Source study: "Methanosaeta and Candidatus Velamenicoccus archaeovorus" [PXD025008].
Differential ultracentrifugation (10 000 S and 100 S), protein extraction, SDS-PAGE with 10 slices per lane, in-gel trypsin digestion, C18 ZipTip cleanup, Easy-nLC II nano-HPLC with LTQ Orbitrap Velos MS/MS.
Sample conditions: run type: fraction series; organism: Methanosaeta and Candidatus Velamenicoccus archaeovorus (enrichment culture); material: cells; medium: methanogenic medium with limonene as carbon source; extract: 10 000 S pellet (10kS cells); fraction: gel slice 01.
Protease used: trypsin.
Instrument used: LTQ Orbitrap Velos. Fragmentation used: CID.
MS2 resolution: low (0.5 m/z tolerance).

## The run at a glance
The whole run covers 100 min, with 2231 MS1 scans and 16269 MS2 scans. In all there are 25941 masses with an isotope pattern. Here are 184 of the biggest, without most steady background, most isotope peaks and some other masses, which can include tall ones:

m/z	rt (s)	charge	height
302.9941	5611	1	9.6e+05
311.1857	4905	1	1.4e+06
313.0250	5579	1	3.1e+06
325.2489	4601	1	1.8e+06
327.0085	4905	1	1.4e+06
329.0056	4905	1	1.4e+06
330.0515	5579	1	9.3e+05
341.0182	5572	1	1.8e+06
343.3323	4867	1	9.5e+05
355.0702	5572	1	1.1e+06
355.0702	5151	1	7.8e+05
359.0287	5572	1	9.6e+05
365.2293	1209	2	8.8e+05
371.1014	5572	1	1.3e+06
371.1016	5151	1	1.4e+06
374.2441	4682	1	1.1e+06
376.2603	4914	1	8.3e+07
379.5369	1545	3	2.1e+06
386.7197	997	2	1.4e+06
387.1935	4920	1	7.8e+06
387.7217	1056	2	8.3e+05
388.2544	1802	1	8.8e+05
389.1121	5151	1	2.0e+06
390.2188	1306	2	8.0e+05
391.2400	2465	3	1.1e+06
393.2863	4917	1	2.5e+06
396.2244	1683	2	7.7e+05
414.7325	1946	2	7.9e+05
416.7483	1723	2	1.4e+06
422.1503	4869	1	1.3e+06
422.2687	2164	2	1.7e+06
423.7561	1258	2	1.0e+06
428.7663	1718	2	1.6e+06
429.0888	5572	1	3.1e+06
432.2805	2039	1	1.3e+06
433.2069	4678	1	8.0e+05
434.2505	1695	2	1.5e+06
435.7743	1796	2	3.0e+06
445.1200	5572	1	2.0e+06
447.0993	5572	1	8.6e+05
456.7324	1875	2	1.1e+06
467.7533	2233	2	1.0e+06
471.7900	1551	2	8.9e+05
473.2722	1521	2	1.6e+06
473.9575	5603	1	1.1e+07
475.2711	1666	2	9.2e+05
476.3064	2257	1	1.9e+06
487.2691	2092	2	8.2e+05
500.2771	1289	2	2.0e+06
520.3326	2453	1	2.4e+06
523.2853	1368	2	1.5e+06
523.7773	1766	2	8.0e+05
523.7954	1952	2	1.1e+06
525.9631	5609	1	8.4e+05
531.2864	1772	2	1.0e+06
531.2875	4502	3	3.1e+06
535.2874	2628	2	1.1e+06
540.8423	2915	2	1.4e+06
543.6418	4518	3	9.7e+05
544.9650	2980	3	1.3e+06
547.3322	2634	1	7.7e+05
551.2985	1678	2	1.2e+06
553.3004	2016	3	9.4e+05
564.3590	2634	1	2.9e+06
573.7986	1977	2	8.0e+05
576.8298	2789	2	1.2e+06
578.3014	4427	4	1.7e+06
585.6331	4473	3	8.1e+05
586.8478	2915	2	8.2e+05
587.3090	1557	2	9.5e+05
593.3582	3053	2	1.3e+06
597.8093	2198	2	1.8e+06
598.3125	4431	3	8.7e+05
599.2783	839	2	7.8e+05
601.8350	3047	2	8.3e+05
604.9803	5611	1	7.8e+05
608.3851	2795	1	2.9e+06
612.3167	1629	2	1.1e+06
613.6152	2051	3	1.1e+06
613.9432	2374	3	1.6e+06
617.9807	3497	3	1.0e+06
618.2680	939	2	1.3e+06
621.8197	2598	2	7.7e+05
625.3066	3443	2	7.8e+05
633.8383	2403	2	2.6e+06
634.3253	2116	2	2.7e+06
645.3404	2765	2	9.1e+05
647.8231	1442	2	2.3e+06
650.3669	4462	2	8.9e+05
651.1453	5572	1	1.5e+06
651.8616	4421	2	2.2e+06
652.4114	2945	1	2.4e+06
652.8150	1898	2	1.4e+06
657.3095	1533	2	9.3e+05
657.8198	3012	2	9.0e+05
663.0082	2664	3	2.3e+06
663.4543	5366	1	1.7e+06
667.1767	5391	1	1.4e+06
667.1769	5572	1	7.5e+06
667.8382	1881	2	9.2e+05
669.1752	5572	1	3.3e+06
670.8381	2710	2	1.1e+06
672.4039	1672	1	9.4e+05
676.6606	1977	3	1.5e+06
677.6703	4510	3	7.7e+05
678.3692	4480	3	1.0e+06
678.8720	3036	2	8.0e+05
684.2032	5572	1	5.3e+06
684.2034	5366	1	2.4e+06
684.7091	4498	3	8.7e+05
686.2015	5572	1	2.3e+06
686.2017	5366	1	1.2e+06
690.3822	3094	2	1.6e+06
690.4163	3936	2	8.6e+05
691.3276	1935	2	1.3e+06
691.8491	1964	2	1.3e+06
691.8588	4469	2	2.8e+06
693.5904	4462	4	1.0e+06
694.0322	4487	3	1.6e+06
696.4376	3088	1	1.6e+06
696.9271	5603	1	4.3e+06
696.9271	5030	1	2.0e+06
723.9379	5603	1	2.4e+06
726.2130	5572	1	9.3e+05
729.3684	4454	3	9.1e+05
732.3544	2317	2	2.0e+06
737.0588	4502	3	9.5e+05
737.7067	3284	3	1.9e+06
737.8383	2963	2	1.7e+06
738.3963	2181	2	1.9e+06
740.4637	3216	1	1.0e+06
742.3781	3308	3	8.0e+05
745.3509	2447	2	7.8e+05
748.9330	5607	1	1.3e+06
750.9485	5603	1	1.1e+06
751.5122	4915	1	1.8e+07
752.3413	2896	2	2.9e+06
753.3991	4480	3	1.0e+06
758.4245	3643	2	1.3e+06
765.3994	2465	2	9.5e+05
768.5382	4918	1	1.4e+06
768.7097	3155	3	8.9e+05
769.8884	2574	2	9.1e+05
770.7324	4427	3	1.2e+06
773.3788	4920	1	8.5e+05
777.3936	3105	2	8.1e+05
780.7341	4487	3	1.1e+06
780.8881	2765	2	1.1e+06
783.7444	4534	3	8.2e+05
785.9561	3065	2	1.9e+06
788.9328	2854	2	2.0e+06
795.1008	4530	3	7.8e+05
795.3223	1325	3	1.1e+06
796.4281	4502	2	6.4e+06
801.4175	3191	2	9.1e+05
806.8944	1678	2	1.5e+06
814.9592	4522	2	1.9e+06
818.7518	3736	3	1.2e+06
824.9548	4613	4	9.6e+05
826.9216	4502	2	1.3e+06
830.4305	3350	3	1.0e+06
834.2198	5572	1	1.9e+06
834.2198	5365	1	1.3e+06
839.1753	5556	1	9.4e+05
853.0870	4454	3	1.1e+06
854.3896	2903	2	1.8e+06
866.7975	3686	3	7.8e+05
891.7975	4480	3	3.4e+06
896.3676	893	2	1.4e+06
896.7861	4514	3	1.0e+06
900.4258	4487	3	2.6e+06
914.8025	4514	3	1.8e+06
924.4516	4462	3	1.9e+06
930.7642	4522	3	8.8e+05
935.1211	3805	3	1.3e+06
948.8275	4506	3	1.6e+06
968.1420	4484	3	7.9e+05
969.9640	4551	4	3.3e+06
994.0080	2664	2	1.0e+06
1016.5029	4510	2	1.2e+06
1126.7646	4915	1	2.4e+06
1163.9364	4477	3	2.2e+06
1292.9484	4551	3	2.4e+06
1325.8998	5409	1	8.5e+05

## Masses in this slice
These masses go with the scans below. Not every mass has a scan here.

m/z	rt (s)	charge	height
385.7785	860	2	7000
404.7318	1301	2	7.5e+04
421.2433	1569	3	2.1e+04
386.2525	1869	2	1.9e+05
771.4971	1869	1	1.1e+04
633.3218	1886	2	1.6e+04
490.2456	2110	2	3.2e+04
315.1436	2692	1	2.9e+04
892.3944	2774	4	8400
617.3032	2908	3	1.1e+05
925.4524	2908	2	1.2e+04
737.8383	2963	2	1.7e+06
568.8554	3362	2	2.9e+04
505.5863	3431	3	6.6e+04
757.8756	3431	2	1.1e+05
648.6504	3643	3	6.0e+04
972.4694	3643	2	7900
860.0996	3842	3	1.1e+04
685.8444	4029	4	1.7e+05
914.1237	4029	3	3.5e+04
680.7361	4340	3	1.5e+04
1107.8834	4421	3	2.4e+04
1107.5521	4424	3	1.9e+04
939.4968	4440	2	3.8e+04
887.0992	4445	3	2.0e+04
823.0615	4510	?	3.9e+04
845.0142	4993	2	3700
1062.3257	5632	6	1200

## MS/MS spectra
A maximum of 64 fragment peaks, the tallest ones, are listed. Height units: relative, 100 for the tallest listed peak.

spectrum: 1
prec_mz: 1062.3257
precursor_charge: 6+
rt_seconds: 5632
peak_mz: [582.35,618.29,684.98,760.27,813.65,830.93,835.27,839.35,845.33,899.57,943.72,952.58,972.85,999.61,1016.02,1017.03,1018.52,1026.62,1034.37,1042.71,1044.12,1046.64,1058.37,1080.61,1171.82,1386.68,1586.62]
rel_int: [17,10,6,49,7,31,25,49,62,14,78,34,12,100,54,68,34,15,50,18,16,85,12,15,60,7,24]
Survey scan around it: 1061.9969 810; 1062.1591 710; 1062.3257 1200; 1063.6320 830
Best candidate: no reliable match

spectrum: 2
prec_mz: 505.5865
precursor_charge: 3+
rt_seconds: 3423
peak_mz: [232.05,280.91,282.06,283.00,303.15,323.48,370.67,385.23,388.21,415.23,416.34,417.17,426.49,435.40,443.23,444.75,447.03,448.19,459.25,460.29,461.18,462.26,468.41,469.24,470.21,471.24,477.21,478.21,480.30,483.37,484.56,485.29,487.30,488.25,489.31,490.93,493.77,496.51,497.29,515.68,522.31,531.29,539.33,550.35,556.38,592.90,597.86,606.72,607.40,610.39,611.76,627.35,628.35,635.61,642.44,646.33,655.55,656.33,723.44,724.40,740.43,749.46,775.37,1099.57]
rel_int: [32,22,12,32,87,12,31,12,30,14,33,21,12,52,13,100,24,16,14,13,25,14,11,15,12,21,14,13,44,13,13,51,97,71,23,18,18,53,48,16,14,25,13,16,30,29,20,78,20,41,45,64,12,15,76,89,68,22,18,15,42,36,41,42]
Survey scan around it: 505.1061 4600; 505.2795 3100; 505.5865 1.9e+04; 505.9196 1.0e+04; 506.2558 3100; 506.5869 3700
Best candidate: AADNIAALEDDIAGR (confidence 99%)
Fragment annotation: y8^2 = 444.75, y6 = 646.33, y3 = 303.15, b12^2 = 606.72, b13^2 = 642.44, b7 = 627.35, b9^2 = 435.40, b5 = 485.29, y9^2 = 480.30, b8 = 740.43, b11 = 1099.57, y7 = 775.37, y4 = 416.34, y2 = 232.05, b8^2 = 370.67, y7^2 = 388.21, b6 = 556.38, y5 = 531.29, b12-H2O^2 = 597.86, b8-NH3 = 723.44, b11^2 = 550.35, y10^2 = 515.68, b9-H2O^2 = 426.49

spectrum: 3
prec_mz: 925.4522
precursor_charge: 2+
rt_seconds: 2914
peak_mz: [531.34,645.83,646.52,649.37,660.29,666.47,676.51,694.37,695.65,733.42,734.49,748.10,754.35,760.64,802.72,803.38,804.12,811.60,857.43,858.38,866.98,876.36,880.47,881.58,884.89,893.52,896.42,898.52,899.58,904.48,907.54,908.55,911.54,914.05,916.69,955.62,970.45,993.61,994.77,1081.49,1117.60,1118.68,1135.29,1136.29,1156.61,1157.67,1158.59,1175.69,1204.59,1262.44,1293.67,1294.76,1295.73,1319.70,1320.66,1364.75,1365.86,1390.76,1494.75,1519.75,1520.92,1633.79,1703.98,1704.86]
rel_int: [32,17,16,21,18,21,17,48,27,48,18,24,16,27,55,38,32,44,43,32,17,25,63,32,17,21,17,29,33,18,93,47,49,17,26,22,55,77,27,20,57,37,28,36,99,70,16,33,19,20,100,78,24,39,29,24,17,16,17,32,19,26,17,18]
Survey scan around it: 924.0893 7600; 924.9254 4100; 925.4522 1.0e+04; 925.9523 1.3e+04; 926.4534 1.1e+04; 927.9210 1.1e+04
Best candidate: VEQEAHYLFSDAELAK (confidence 99%)
Fragment annotation: y11 = 1293.67, y10 = 1156.61, y11 13C = 1294.76, y9 = 993.61, y10 13C = 1157.67, y8 = 880.47, b9 = 1117.60, b8 = 970.45, b6 = 694.37, y7 = 733.42, y14^2 = 811.60, b7 = 857.43, b11 = 1319.70, b9 13C = 1118.68, b13 = 1519.75, y5 = 531.34, y8 13C = 881.58, b11 13C = 1320.66, y9 13C = 994.77, precursor-H2O^2 = 916.69, y12 = 1364.75, a6 = 666.47, b10 = 1204.59, b13 13C = 1520.92, y7 13C = 734.49, b15 13C = 1704.86, y15-H2O^2 = 866.98, y12 13C = 1365.86, b15 = 1703.98, y6 = 646.52, b12 = 1390.76

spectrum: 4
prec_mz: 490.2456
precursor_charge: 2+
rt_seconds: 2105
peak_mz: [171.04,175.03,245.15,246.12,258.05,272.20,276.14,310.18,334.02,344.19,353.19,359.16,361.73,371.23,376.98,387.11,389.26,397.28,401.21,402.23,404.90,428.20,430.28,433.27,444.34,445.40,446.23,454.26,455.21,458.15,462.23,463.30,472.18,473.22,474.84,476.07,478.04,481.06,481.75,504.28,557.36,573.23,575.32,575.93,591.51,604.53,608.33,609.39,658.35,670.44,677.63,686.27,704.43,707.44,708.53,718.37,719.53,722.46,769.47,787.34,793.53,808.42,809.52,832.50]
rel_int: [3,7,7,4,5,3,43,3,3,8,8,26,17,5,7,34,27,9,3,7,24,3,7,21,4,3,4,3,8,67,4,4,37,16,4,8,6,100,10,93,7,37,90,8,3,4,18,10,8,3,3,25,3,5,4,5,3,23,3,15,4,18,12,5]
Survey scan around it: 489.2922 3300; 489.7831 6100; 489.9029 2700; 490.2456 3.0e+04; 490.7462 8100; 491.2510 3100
Best candidate: EGAFADITR (confidence 99%)
Fragment annotation: precursor-H2O^2 = 481.06, y4 = 504.28, y5 = 575.32, b5-H2O = 458.15, y2 = 276.14, b6-H2O = 573.23, b4-H2O = 387.11, y3 = 389.26, b7-H2O = 686.27, y6 = 722.46, y6^2 = 361.73, b8-H2O = 787.34, y7^2 = 397.28, y1 = 175.03, y5-H2O = 557.36, y3-H2O = 371.23, y8-H2O = 832.50, b3 = 258.05, y7 = 793.53

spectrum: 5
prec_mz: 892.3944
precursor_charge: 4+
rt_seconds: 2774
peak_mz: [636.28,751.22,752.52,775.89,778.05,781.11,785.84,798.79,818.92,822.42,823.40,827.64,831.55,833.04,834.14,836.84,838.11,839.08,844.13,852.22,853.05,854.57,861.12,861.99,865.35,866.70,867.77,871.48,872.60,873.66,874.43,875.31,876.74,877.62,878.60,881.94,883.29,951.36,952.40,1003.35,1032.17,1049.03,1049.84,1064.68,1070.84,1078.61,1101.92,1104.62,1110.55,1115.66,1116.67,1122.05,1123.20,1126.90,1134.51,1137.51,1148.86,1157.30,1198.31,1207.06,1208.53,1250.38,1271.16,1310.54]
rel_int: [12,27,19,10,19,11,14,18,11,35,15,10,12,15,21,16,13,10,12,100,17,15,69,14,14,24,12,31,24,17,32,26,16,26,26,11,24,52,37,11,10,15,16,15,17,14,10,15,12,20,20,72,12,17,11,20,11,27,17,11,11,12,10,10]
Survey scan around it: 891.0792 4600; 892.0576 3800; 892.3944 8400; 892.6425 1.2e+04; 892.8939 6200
Best candidate: no peptide assigned

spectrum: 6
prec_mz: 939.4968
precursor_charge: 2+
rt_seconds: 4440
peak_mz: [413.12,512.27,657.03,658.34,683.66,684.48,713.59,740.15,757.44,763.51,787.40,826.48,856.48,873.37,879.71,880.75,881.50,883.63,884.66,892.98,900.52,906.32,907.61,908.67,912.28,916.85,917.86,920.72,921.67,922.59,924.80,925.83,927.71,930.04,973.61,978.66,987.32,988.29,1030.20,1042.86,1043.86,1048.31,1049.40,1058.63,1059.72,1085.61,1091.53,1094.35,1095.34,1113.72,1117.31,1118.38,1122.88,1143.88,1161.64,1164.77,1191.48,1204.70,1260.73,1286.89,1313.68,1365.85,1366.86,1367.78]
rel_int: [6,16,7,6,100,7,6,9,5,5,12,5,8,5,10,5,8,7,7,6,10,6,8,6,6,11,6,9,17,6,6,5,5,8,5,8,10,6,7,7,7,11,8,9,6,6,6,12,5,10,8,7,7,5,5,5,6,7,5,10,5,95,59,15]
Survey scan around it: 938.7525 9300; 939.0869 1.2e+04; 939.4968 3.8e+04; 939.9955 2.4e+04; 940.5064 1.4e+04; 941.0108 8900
Best candidate: VAAFSAAFNVIEQNIQR (confidence 90%)
Fragment annotation: y4-H2O = 512.27, y6 = 787.40, y7 = 900.52, b9 = 879.71, y9 = 1113.72, b10 = 978.66, y7-NH3 = 883.63, y5 = 658.34, b9 13C = 880.75, y10 = 1260.73

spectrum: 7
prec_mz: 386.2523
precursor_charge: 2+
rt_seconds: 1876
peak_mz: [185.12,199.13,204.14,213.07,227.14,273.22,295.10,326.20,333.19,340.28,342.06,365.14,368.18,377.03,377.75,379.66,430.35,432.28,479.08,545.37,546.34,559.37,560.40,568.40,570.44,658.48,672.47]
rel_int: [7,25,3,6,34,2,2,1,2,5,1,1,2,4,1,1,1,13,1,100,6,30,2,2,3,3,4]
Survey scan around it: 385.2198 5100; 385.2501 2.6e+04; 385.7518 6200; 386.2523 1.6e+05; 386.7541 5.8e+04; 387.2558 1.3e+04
Best candidate: LLIVEGK (confidence 99%)
Fragment annotation: y5 = 545.37, b2 = 227.14, a2 = 199.13, y4 = 432.28, y5 13C = 546.34, b3 = 340.28, y6 = 658.48, y2 = 204.14, b5 = 568.40, y3 = 333.19

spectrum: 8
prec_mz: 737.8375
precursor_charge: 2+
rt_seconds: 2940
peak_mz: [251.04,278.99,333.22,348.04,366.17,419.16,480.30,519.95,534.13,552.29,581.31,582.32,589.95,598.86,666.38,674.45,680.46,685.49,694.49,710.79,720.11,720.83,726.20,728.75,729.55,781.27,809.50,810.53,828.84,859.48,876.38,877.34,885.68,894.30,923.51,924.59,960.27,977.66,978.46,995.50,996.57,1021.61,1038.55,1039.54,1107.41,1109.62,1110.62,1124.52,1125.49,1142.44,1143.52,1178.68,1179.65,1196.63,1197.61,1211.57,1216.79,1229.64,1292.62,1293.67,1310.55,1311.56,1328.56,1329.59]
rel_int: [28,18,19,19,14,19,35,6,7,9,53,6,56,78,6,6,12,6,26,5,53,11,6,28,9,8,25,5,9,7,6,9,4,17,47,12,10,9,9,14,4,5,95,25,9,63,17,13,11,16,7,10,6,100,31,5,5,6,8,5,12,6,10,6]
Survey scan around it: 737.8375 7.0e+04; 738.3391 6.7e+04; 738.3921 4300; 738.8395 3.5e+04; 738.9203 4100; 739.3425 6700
Best candidate: no confident match

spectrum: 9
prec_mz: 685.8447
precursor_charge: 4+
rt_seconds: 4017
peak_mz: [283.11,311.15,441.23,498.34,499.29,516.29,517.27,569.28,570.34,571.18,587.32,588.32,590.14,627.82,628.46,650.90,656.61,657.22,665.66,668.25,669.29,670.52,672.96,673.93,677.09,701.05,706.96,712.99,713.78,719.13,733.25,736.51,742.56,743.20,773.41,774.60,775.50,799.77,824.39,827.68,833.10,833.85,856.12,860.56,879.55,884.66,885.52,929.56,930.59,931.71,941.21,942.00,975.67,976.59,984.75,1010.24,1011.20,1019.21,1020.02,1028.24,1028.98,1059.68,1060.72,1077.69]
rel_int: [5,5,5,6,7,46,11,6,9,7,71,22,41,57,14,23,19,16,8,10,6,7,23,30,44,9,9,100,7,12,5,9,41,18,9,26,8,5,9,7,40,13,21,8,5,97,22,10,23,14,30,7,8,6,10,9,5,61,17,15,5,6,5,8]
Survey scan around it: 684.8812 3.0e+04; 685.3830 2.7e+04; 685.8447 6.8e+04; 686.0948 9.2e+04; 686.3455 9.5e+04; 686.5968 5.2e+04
Best candidate: NIDKDHSGVYSLAFYGLSSVAGNTPK (confidence 90%)
Fragment annotation: b16^2 = 884.66, y6 = 587.32, b19-H2O^2 = 1019.21, b17^3 = 627.82, y5 = 516.29, b16^3 = 590.14, b21^3 = 742.56, b24^3 = 833.10, b17^2 = 941.21, b14^2 = 774.60, y6 13C = 588.32, b15^2 = 856.12, b19^2 = 1028.24, y21^3 or b20^3 = 719.13, y5 13C = 517.27, b18^2 = 984.75, y6-NH3 = 570.34, b13^2 = 701.05, y8 = 773.41, b20^2 = 1077.69, b12^2 = 665.66, y9 = 860.56, y5-NH3 = 499.29, y5-H2O = 498.34, y4-H2O = 441.23

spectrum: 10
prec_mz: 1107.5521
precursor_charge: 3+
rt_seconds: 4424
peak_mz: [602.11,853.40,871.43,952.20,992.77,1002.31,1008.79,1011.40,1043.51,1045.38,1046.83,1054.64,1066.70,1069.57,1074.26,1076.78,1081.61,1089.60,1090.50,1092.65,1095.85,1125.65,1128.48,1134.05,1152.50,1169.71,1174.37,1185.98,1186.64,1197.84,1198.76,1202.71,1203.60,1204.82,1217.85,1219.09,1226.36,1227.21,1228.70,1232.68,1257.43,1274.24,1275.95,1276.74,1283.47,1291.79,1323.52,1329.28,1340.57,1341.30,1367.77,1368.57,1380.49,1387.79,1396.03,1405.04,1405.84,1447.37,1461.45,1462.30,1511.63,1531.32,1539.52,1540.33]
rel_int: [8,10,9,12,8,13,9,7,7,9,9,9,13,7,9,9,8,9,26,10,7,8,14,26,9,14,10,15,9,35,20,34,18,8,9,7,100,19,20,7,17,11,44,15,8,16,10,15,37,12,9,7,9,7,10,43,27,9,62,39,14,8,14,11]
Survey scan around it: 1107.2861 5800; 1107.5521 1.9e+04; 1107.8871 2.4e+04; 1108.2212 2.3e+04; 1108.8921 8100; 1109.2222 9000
Best candidate: NEGVLEEVGGASYLTALTNTVPTAANVSHYSR (confidence 90%)
Fragment annotation: y24^2 = 1226.36, y28^2 = 1461.45, y25^2 = 1275.95, y27^2 = 1405.04, y26^2 = 1340.57, y23^2 = 1197.84, y11 = 1202.71, y20^2 = 1090.50, y21^2 = 1134.05, y11 13C = 1203.60, y30^2 = 1539.52, y18^2 = 952.20, b8-NH3 = 853.40, b28^2 = 1380.49, y19^2 = 1008.79, y12-H2O = 1283.47, y31^3 = 1069.57

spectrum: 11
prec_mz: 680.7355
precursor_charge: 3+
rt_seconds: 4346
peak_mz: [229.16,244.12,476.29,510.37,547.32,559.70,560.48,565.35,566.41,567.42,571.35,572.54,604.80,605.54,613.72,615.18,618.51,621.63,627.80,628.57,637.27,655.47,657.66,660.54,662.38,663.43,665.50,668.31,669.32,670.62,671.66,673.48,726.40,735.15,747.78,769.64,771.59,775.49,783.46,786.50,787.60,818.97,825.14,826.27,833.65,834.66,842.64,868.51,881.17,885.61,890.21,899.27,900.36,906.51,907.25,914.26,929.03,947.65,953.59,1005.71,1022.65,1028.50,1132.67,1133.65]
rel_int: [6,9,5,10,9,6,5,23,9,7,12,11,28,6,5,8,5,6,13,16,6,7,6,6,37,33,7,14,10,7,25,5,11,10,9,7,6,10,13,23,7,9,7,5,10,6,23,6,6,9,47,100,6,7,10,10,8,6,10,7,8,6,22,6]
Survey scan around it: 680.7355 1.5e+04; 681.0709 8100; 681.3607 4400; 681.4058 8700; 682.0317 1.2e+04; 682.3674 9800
Best candidate: KIESSILEQLIITNTIPK (confidence 99%)
Fragment annotation: b16^2 = 899.27, b16-H2O^2 = 890.21, b15^2 = 842.64, y7 = 786.50, b11^2 = 627.80, b10^2 or y10^2 = 571.35, b15-H2O^2 = 833.65, b13^2 = 735.15, y2 = 244.12, y7 13C = 787.60, y6-H2O = 655.47, b9 = 1028.50, b7 = 771.59, y6 = 673.48

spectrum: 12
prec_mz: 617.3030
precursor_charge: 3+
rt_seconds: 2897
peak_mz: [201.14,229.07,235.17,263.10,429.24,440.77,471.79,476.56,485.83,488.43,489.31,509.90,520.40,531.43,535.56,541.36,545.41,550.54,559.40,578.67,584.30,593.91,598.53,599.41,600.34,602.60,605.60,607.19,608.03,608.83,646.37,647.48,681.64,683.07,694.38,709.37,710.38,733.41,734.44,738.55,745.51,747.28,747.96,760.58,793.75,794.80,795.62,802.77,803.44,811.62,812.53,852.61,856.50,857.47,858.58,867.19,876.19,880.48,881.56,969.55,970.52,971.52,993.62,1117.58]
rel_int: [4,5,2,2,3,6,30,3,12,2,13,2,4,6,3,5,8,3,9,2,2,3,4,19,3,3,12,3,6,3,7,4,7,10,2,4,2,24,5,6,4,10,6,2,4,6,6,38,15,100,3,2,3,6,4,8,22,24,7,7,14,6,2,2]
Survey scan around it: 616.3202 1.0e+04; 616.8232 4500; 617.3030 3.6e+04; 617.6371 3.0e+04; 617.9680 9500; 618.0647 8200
Same neutral mass as scan 3, at another charge and at about the same time. Recurring here: that scan's b8, b9, y5, y6, y7, y8, y9 and y14^2.
Best candidate: VEQEAHYLFSDAELAK (confidence 99%)
Fragment annotation: y14^2 = 811.62, y14-H2O^2 or y14-NH3^2 = 802.77, y8 = 880.48, y7 = 733.41, y15^2 = 876.19, b8 = 970.52, b8^2 = 485.83, y12^2 = 683.07, y13^2 = 747.28, b9^2 = 559.40, y8 13C = 881.56, y6 = 646.37, b7 = 857.47, y5 = 531.43, y8^2 = 440.77, b8 13C = 971.52, y7 13C = 734.44, b2 = 229.07, b7 13C = 858.58, b7^2 = 429.24, b15^2 = 852.61, b6 = 694.38, y9 = 993.62, b9 = 1117.58

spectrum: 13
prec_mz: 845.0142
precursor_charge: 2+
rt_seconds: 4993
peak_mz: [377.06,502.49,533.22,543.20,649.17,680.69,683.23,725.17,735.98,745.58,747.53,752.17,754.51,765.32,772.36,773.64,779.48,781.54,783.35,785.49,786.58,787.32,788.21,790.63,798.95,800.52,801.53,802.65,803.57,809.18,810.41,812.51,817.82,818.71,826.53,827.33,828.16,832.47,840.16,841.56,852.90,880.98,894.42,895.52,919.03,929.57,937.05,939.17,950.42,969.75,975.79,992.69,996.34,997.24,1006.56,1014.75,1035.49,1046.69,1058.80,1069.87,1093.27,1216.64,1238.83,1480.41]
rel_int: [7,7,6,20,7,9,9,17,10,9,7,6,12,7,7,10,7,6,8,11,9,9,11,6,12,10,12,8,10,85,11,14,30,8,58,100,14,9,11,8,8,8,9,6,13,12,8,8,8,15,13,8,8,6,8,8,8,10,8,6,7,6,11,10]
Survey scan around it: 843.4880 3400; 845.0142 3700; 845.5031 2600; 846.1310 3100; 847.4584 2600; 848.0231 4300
Best candidate: no peptide assigned

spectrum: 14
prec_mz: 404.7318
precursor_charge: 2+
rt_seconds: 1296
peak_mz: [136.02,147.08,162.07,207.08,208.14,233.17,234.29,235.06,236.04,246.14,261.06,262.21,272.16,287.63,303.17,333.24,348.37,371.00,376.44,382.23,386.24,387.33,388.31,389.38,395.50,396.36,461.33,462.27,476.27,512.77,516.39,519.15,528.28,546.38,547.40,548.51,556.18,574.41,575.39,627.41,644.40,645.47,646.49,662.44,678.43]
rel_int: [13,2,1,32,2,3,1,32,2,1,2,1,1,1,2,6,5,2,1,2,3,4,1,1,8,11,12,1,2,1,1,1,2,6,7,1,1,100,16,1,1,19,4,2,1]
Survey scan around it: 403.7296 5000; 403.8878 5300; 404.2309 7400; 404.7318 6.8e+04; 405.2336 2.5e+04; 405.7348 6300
Best candidate: YALQSVK (confidence 99%)
Fragment annotation: y5 = 574.41, a2 = 207.08, b2 = 235.06, y6 = 645.47, y5 13C = 575.39, y4 = 461.33, precursor-H2O^2 = 395.50, y3 = 333.24, b5-NH3 = 546.38, b3 = 348.37, y6 13C = 646.49, y1 = 147.08, b4 = 476.27, y4 13C = 462.27

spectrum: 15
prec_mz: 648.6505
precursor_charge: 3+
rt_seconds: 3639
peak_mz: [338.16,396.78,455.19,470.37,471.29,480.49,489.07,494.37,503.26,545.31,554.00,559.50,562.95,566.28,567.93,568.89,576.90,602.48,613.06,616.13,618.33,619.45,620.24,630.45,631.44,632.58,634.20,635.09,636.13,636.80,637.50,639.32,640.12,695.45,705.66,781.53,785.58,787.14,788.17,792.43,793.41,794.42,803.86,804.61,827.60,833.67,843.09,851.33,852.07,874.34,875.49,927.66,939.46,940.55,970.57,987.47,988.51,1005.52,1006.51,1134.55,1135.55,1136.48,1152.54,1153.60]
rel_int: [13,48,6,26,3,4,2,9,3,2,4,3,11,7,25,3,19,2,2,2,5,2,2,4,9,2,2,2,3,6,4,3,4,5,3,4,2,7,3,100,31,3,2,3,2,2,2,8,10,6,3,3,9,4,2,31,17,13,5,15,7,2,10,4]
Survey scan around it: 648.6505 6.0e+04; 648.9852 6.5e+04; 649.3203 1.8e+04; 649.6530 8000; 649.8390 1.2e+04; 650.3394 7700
Best candidate: ELEYKDNIFPEIDYR (confidence 99%)
Fragment annotation: y6 = 792.43, y6^2 = 396.78, y6 13C = 793.41, b8-H2O = 987.47, y7^2 = 470.37, b9-H2O^2 or y13^3 = 567.93, b9^2 = 576.90, b8-H2O 13C = 988.51, b9-H2O = 1134.55, b8 = 1005.52, y2 = 338.16, b9 = 1152.54, b8-H2O^2 = 494.37, y7 = 939.46, y13^2 = 851.33, y4 = 566.28, y5 = 695.45, b8 13C = 1006.51, y7 13C = 940.55, b9 13C = 1153.60, b8^2 = 503.26, b13^2 = 803.86

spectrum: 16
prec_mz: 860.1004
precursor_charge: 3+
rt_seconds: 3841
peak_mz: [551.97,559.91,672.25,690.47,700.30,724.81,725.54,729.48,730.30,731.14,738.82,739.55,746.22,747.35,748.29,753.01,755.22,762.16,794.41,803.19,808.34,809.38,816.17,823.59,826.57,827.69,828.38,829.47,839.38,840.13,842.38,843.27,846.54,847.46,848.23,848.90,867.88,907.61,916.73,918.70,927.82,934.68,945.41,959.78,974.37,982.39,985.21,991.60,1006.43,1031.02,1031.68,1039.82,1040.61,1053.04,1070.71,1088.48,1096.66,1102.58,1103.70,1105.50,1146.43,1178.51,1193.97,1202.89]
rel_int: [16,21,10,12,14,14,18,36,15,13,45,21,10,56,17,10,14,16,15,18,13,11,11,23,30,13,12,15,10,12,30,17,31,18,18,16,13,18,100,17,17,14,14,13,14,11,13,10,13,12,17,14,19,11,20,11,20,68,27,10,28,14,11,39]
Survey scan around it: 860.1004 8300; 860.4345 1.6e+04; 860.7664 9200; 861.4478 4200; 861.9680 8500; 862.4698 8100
Best candidate: VGIVLDQTPFYGEAGGQVGDTGEIR (confidence 99%)
Fragment annotation: b18^2 = 916.73, y7 = 747.35, b24^2 = 1202.89, y7-H2O = 729.48, y8 = 846.54, b8 = 826.57, b10 = 1070.71, y8 13C = 847.46, b16^2 = 803.19, b7 = 725.54, y10 = 1031.68, y18^2 = 927.82, y7 13C = 748.29, y7-H2O 13C = 730.30, y8-NH3 = 829.47, y15^2 = 755.22, b8 13C = 827.69, y6 = 690.47, y19^2 = 991.60

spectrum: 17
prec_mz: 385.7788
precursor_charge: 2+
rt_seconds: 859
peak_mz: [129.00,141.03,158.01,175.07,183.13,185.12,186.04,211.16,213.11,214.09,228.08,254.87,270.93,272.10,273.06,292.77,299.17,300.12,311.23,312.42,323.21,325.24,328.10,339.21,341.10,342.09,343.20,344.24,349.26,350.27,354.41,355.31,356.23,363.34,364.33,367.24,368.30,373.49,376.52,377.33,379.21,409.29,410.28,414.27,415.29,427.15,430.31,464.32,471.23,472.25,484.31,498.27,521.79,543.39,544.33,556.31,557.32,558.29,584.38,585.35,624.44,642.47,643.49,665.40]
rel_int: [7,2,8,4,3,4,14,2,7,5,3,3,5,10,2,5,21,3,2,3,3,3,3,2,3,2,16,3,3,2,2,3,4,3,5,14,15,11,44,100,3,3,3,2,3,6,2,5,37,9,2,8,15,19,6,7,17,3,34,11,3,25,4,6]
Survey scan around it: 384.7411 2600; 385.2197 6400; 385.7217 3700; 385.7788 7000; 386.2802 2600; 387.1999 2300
Best candidate: KVIVLAK (confidence 80%)
Fragment annotation: precursor-H2O^2 = 376.52, y6 = 642.47, y5 = 543.39, y5^2 = 272.10, y5 13C = 544.33, y6 13C = 643.49, b3-H2O = 323.21, b2 = 228.08, y4 = 430.31, b2-NH3 = 211.16

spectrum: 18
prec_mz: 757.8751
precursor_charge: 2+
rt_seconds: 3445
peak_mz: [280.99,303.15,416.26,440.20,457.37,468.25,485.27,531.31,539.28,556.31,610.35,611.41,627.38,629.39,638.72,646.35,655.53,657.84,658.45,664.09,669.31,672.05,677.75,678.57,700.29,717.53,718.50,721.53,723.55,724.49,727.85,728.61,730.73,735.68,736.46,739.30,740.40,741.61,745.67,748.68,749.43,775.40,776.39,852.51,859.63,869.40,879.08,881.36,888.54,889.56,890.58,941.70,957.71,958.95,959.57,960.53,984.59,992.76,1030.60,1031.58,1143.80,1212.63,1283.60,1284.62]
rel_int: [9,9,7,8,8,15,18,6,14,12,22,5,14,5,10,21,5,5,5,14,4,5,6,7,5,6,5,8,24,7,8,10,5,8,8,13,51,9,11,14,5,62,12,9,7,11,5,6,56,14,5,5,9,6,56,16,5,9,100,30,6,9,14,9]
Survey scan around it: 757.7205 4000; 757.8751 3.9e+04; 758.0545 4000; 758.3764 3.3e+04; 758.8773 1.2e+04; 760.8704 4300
Same neutral mass as scan 2, in a different charge state and at about the same time. Shared peaks include that scan's b6, b7, b8, y3, y4, y5, y6 and y7.
Best candidate: AADNIAALEDDIAGR (confidence 99%)
Fragment annotation: y10 = 1030.60, y7 = 775.40, y8 = 888.54, y9 = 959.57, b8 = 740.40, y10 13C = 1031.58, b7-NH3 = 610.35, y6 = 646.35, b5 = 485.27, y9 13C = 960.53, b5-NH3 = 468.25, b13 = 1283.60, b7 = 627.38, b6-NH3 = 539.28, y8 13C = 889.56, b6 = 556.31, y7 13C = 776.39, b9 = 869.40, b12 = 1212.63, b9-NH3 = 852.51, b13 13C = 1284.62, y3 = 303.15, a5 = 457.37, y4 = 416.26, y5 = 531.31, b10 = 984.59, b7-NH3 13C = 611.41

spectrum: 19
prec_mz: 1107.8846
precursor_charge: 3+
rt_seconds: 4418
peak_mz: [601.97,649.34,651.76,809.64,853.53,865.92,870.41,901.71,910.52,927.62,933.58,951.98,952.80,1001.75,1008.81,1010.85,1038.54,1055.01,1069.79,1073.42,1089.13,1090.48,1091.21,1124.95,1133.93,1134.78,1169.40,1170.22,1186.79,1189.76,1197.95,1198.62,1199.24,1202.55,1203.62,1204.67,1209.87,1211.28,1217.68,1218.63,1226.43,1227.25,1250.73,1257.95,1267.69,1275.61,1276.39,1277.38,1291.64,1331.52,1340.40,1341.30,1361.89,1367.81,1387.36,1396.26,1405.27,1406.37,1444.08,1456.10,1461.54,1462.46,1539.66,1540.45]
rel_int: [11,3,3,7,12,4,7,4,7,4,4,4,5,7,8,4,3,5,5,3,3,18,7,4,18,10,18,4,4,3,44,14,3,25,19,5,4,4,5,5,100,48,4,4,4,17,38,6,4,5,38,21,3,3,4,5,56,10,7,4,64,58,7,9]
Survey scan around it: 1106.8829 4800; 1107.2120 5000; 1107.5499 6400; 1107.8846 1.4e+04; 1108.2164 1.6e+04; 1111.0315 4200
Best candidate: NEGVLEEVGGASYLTALTNTVPTAANVSHYSR at M+1 (confidence 75%); else NEGVLEEVGGASYLTALTNTVPTAAN(deam)VSHYSR (confidence 10%); else NEGVLEEVGGASYLTALTN(deam)TVPTAANVSHYSR (confidence 10%)
Fragment annotation for the first candidate: y24^2 = 1226.43, y28^2 = 1461.54, y23^2 = 1197.95, y26^2 = 1340.40, y11 = 1202.55, y11 13C = 1203.62, y22^2 = 1169.40, y21^2 = 1133.93, y20^2 = 1090.48, y25^2 = 1275.61, b8-NH3 = 853.53, y11^2 = 601.97, y19^2 = 1008.81, b8 = 870.41, y17^2 = 901.71, y18^2 = 951.98, b9 = 927.62, y8 = 933.58, y16^2 = 865.92, y5 = 649.34, b11-NH3 = 1038.54

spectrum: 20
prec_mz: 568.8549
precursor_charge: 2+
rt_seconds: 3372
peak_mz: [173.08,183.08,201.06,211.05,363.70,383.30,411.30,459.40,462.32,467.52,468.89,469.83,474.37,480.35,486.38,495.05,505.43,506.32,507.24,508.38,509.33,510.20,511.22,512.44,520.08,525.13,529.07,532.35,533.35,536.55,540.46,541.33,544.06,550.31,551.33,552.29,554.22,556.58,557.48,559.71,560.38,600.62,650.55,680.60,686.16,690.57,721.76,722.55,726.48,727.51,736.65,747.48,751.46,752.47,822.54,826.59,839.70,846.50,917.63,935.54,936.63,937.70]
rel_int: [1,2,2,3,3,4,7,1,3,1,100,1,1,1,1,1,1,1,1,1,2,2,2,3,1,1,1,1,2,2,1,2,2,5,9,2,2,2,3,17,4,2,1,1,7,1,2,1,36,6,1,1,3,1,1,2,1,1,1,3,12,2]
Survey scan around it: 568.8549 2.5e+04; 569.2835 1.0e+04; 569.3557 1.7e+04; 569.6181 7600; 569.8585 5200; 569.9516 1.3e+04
Best candidate: LSPIPEVILR (confidence 99%)
Fragment annotation: y8^2 = 468.89, y6 = 726.48, precursor-H2O^2 = 559.71, y8 = 936.63, b4 = 411.30, y6 13C = 727.51, y9^2 = 512.44, y6^2 = 363.70, b2-H2O = 183.08, y8 13C = 937.70

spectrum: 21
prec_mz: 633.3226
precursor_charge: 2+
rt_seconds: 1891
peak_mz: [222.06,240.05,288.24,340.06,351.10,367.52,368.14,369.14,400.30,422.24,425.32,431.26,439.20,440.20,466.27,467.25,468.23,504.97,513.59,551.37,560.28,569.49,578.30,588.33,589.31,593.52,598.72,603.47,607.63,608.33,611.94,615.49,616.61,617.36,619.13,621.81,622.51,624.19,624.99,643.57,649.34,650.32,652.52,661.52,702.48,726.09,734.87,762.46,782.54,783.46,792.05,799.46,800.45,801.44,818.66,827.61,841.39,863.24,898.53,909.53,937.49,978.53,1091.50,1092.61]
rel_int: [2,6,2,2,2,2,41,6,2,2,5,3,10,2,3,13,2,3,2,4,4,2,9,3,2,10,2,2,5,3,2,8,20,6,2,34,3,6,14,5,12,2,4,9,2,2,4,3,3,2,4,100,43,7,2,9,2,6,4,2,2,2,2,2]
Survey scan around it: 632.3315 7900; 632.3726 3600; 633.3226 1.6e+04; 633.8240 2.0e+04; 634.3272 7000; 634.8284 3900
Best candidate: (pyro)-QQQVPNYHIR (confidence 99%)
Fragment annotation: y6 = 799.46, y6 13C = 800.45, b3 = 368.14, b4 = 467.25, a4 = 439.20, y9^2 = 578.30, b3 13C = 369.14, b2 = 240.05, y3 = 425.32, y7 = 898.53, y4 = 588.33, b4 13C = 468.23, y6^2 = 400.30, b7 = 841.39, y2 = 288.24, b3-NH3 = 351.10, b8 = 978.53, b9 = 1091.50, b2-H2O = 222.06

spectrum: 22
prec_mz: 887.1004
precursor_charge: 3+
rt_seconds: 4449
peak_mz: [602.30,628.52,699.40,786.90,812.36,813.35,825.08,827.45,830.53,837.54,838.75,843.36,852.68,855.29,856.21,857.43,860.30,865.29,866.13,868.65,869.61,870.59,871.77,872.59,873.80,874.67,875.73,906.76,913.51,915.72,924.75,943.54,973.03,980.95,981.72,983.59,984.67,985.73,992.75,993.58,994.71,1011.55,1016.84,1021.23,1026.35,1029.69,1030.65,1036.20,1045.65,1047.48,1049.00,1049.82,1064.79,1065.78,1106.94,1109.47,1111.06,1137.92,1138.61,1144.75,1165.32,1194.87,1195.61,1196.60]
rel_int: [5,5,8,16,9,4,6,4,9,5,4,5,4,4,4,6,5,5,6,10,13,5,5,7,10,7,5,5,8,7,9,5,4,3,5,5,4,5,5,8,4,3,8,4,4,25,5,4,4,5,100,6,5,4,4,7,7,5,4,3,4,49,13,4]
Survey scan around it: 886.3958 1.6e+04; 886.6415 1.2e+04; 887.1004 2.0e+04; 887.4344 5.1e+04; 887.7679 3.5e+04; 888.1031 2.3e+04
Best candidate: FYAGYPITPQNELTAYMADQLPR (confidence 99%)
Fragment annotation: b21^2 = 1194.87, y18^2 = 1029.69, y15^2 = 873.80, b7 or y7-H2O = 812.36, y7 = 830.53, y16^2 = 924.75, b8 = 913.51, y8 = 993.58, b5 = 602.30, b10 = 1138.61, y8 13C = 994.71

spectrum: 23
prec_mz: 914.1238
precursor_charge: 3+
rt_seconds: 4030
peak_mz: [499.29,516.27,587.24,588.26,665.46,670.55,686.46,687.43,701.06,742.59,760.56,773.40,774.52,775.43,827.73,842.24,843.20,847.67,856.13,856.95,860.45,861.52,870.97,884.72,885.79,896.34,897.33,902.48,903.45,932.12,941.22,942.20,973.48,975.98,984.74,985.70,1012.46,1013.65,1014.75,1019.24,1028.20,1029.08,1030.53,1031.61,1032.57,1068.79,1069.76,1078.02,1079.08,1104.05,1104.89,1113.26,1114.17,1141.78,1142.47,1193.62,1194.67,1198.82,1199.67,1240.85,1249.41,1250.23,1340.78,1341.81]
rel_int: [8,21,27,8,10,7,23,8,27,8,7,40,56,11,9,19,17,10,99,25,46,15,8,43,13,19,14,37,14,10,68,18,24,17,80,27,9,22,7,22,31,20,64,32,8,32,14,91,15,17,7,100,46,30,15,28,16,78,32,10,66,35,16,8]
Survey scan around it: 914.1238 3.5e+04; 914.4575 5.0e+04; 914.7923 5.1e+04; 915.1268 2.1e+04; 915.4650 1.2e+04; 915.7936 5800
Same neutral mass as scan 9, at another charge and at about the same time. Shared peaks include that scan's b17^2, b18^2, b19^2, b21^3, y5, y6, y8 and y9.
Best candidate: NIDKDHSGVYSLAFYGLSSVAGNTPK (confidence 99%)
Fragment annotation: b21^2 = 1113.26, b15^2 = 856.13, y21^2 or b20^2 = 1078.02, b18^2 = 984.74, b23^2 = 1198.82, b17^2 = 941.22, b24^2 = 1249.41, y11 = 1030.53, b14^2 = 774.52, y9 = 860.45, b16^2 = 884.72, y8 = 773.40, y11 13C = 1031.61, b19^2 = 1028.20, b22^2 = 1141.78, y12 = 1193.62, b13^2 = 701.06, y6 = 587.24, y10 = 973.48, y7 = 686.46, y5 = 516.27, b21-H2O^2 = 1104.05, y13 = 1340.78, y12 13C = 1194.67, y9 13C = 861.52, b17-H2O^2 = 932.12, b12^2 = 665.46, b21^3 = 742.59, y6 13C = 588.26, y13 13C = 1341.81, y7 13C = 687.43, y5-NH3 = 499.29

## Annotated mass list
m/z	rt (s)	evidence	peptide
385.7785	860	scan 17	KVIVLAK (uncertain)
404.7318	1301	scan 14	YALQSVK
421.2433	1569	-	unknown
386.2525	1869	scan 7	LLIVEGK
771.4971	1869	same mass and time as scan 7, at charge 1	LLIVEGK
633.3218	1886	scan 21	(pyro)-QQQVPNYHIR
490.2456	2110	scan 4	EGAFADITR
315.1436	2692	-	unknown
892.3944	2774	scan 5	unknown
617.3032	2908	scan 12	VEQEAHYLFSDAELAK
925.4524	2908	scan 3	VEQEAHYLFSDAELAK
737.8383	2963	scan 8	unknown
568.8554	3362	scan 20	LSPIPEVILR
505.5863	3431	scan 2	AADNIAALEDDIAGR
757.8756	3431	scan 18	AADNIAALEDDIAGR
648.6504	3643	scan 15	ELEYKDNIFPEIDYR
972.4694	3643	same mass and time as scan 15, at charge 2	ELEYKDNIFPEIDYR
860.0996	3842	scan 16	VGIVLDQTPFYGEAGGQVGDTGEIR
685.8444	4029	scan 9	NIDKDHSGVYSLAFYGLSSVAGNTPK
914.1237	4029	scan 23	NIDKDHSGVYSLAFYGLSSVAGNTPK
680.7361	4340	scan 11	KIESSILEQLIITNTIPK
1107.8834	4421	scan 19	NEGVLEEVGGASYLTALTNTVPTAANVSHYSR at M+1 (uncertain)
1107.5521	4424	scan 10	NEGVLEEVGGASYLTALTNTVPTAANVSHYSR
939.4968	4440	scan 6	VAAFSAAFNVIEQNIQR
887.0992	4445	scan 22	FYAGYPITPQNELTAYMADQLPR
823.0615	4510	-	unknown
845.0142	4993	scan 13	unknown
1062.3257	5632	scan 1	unknown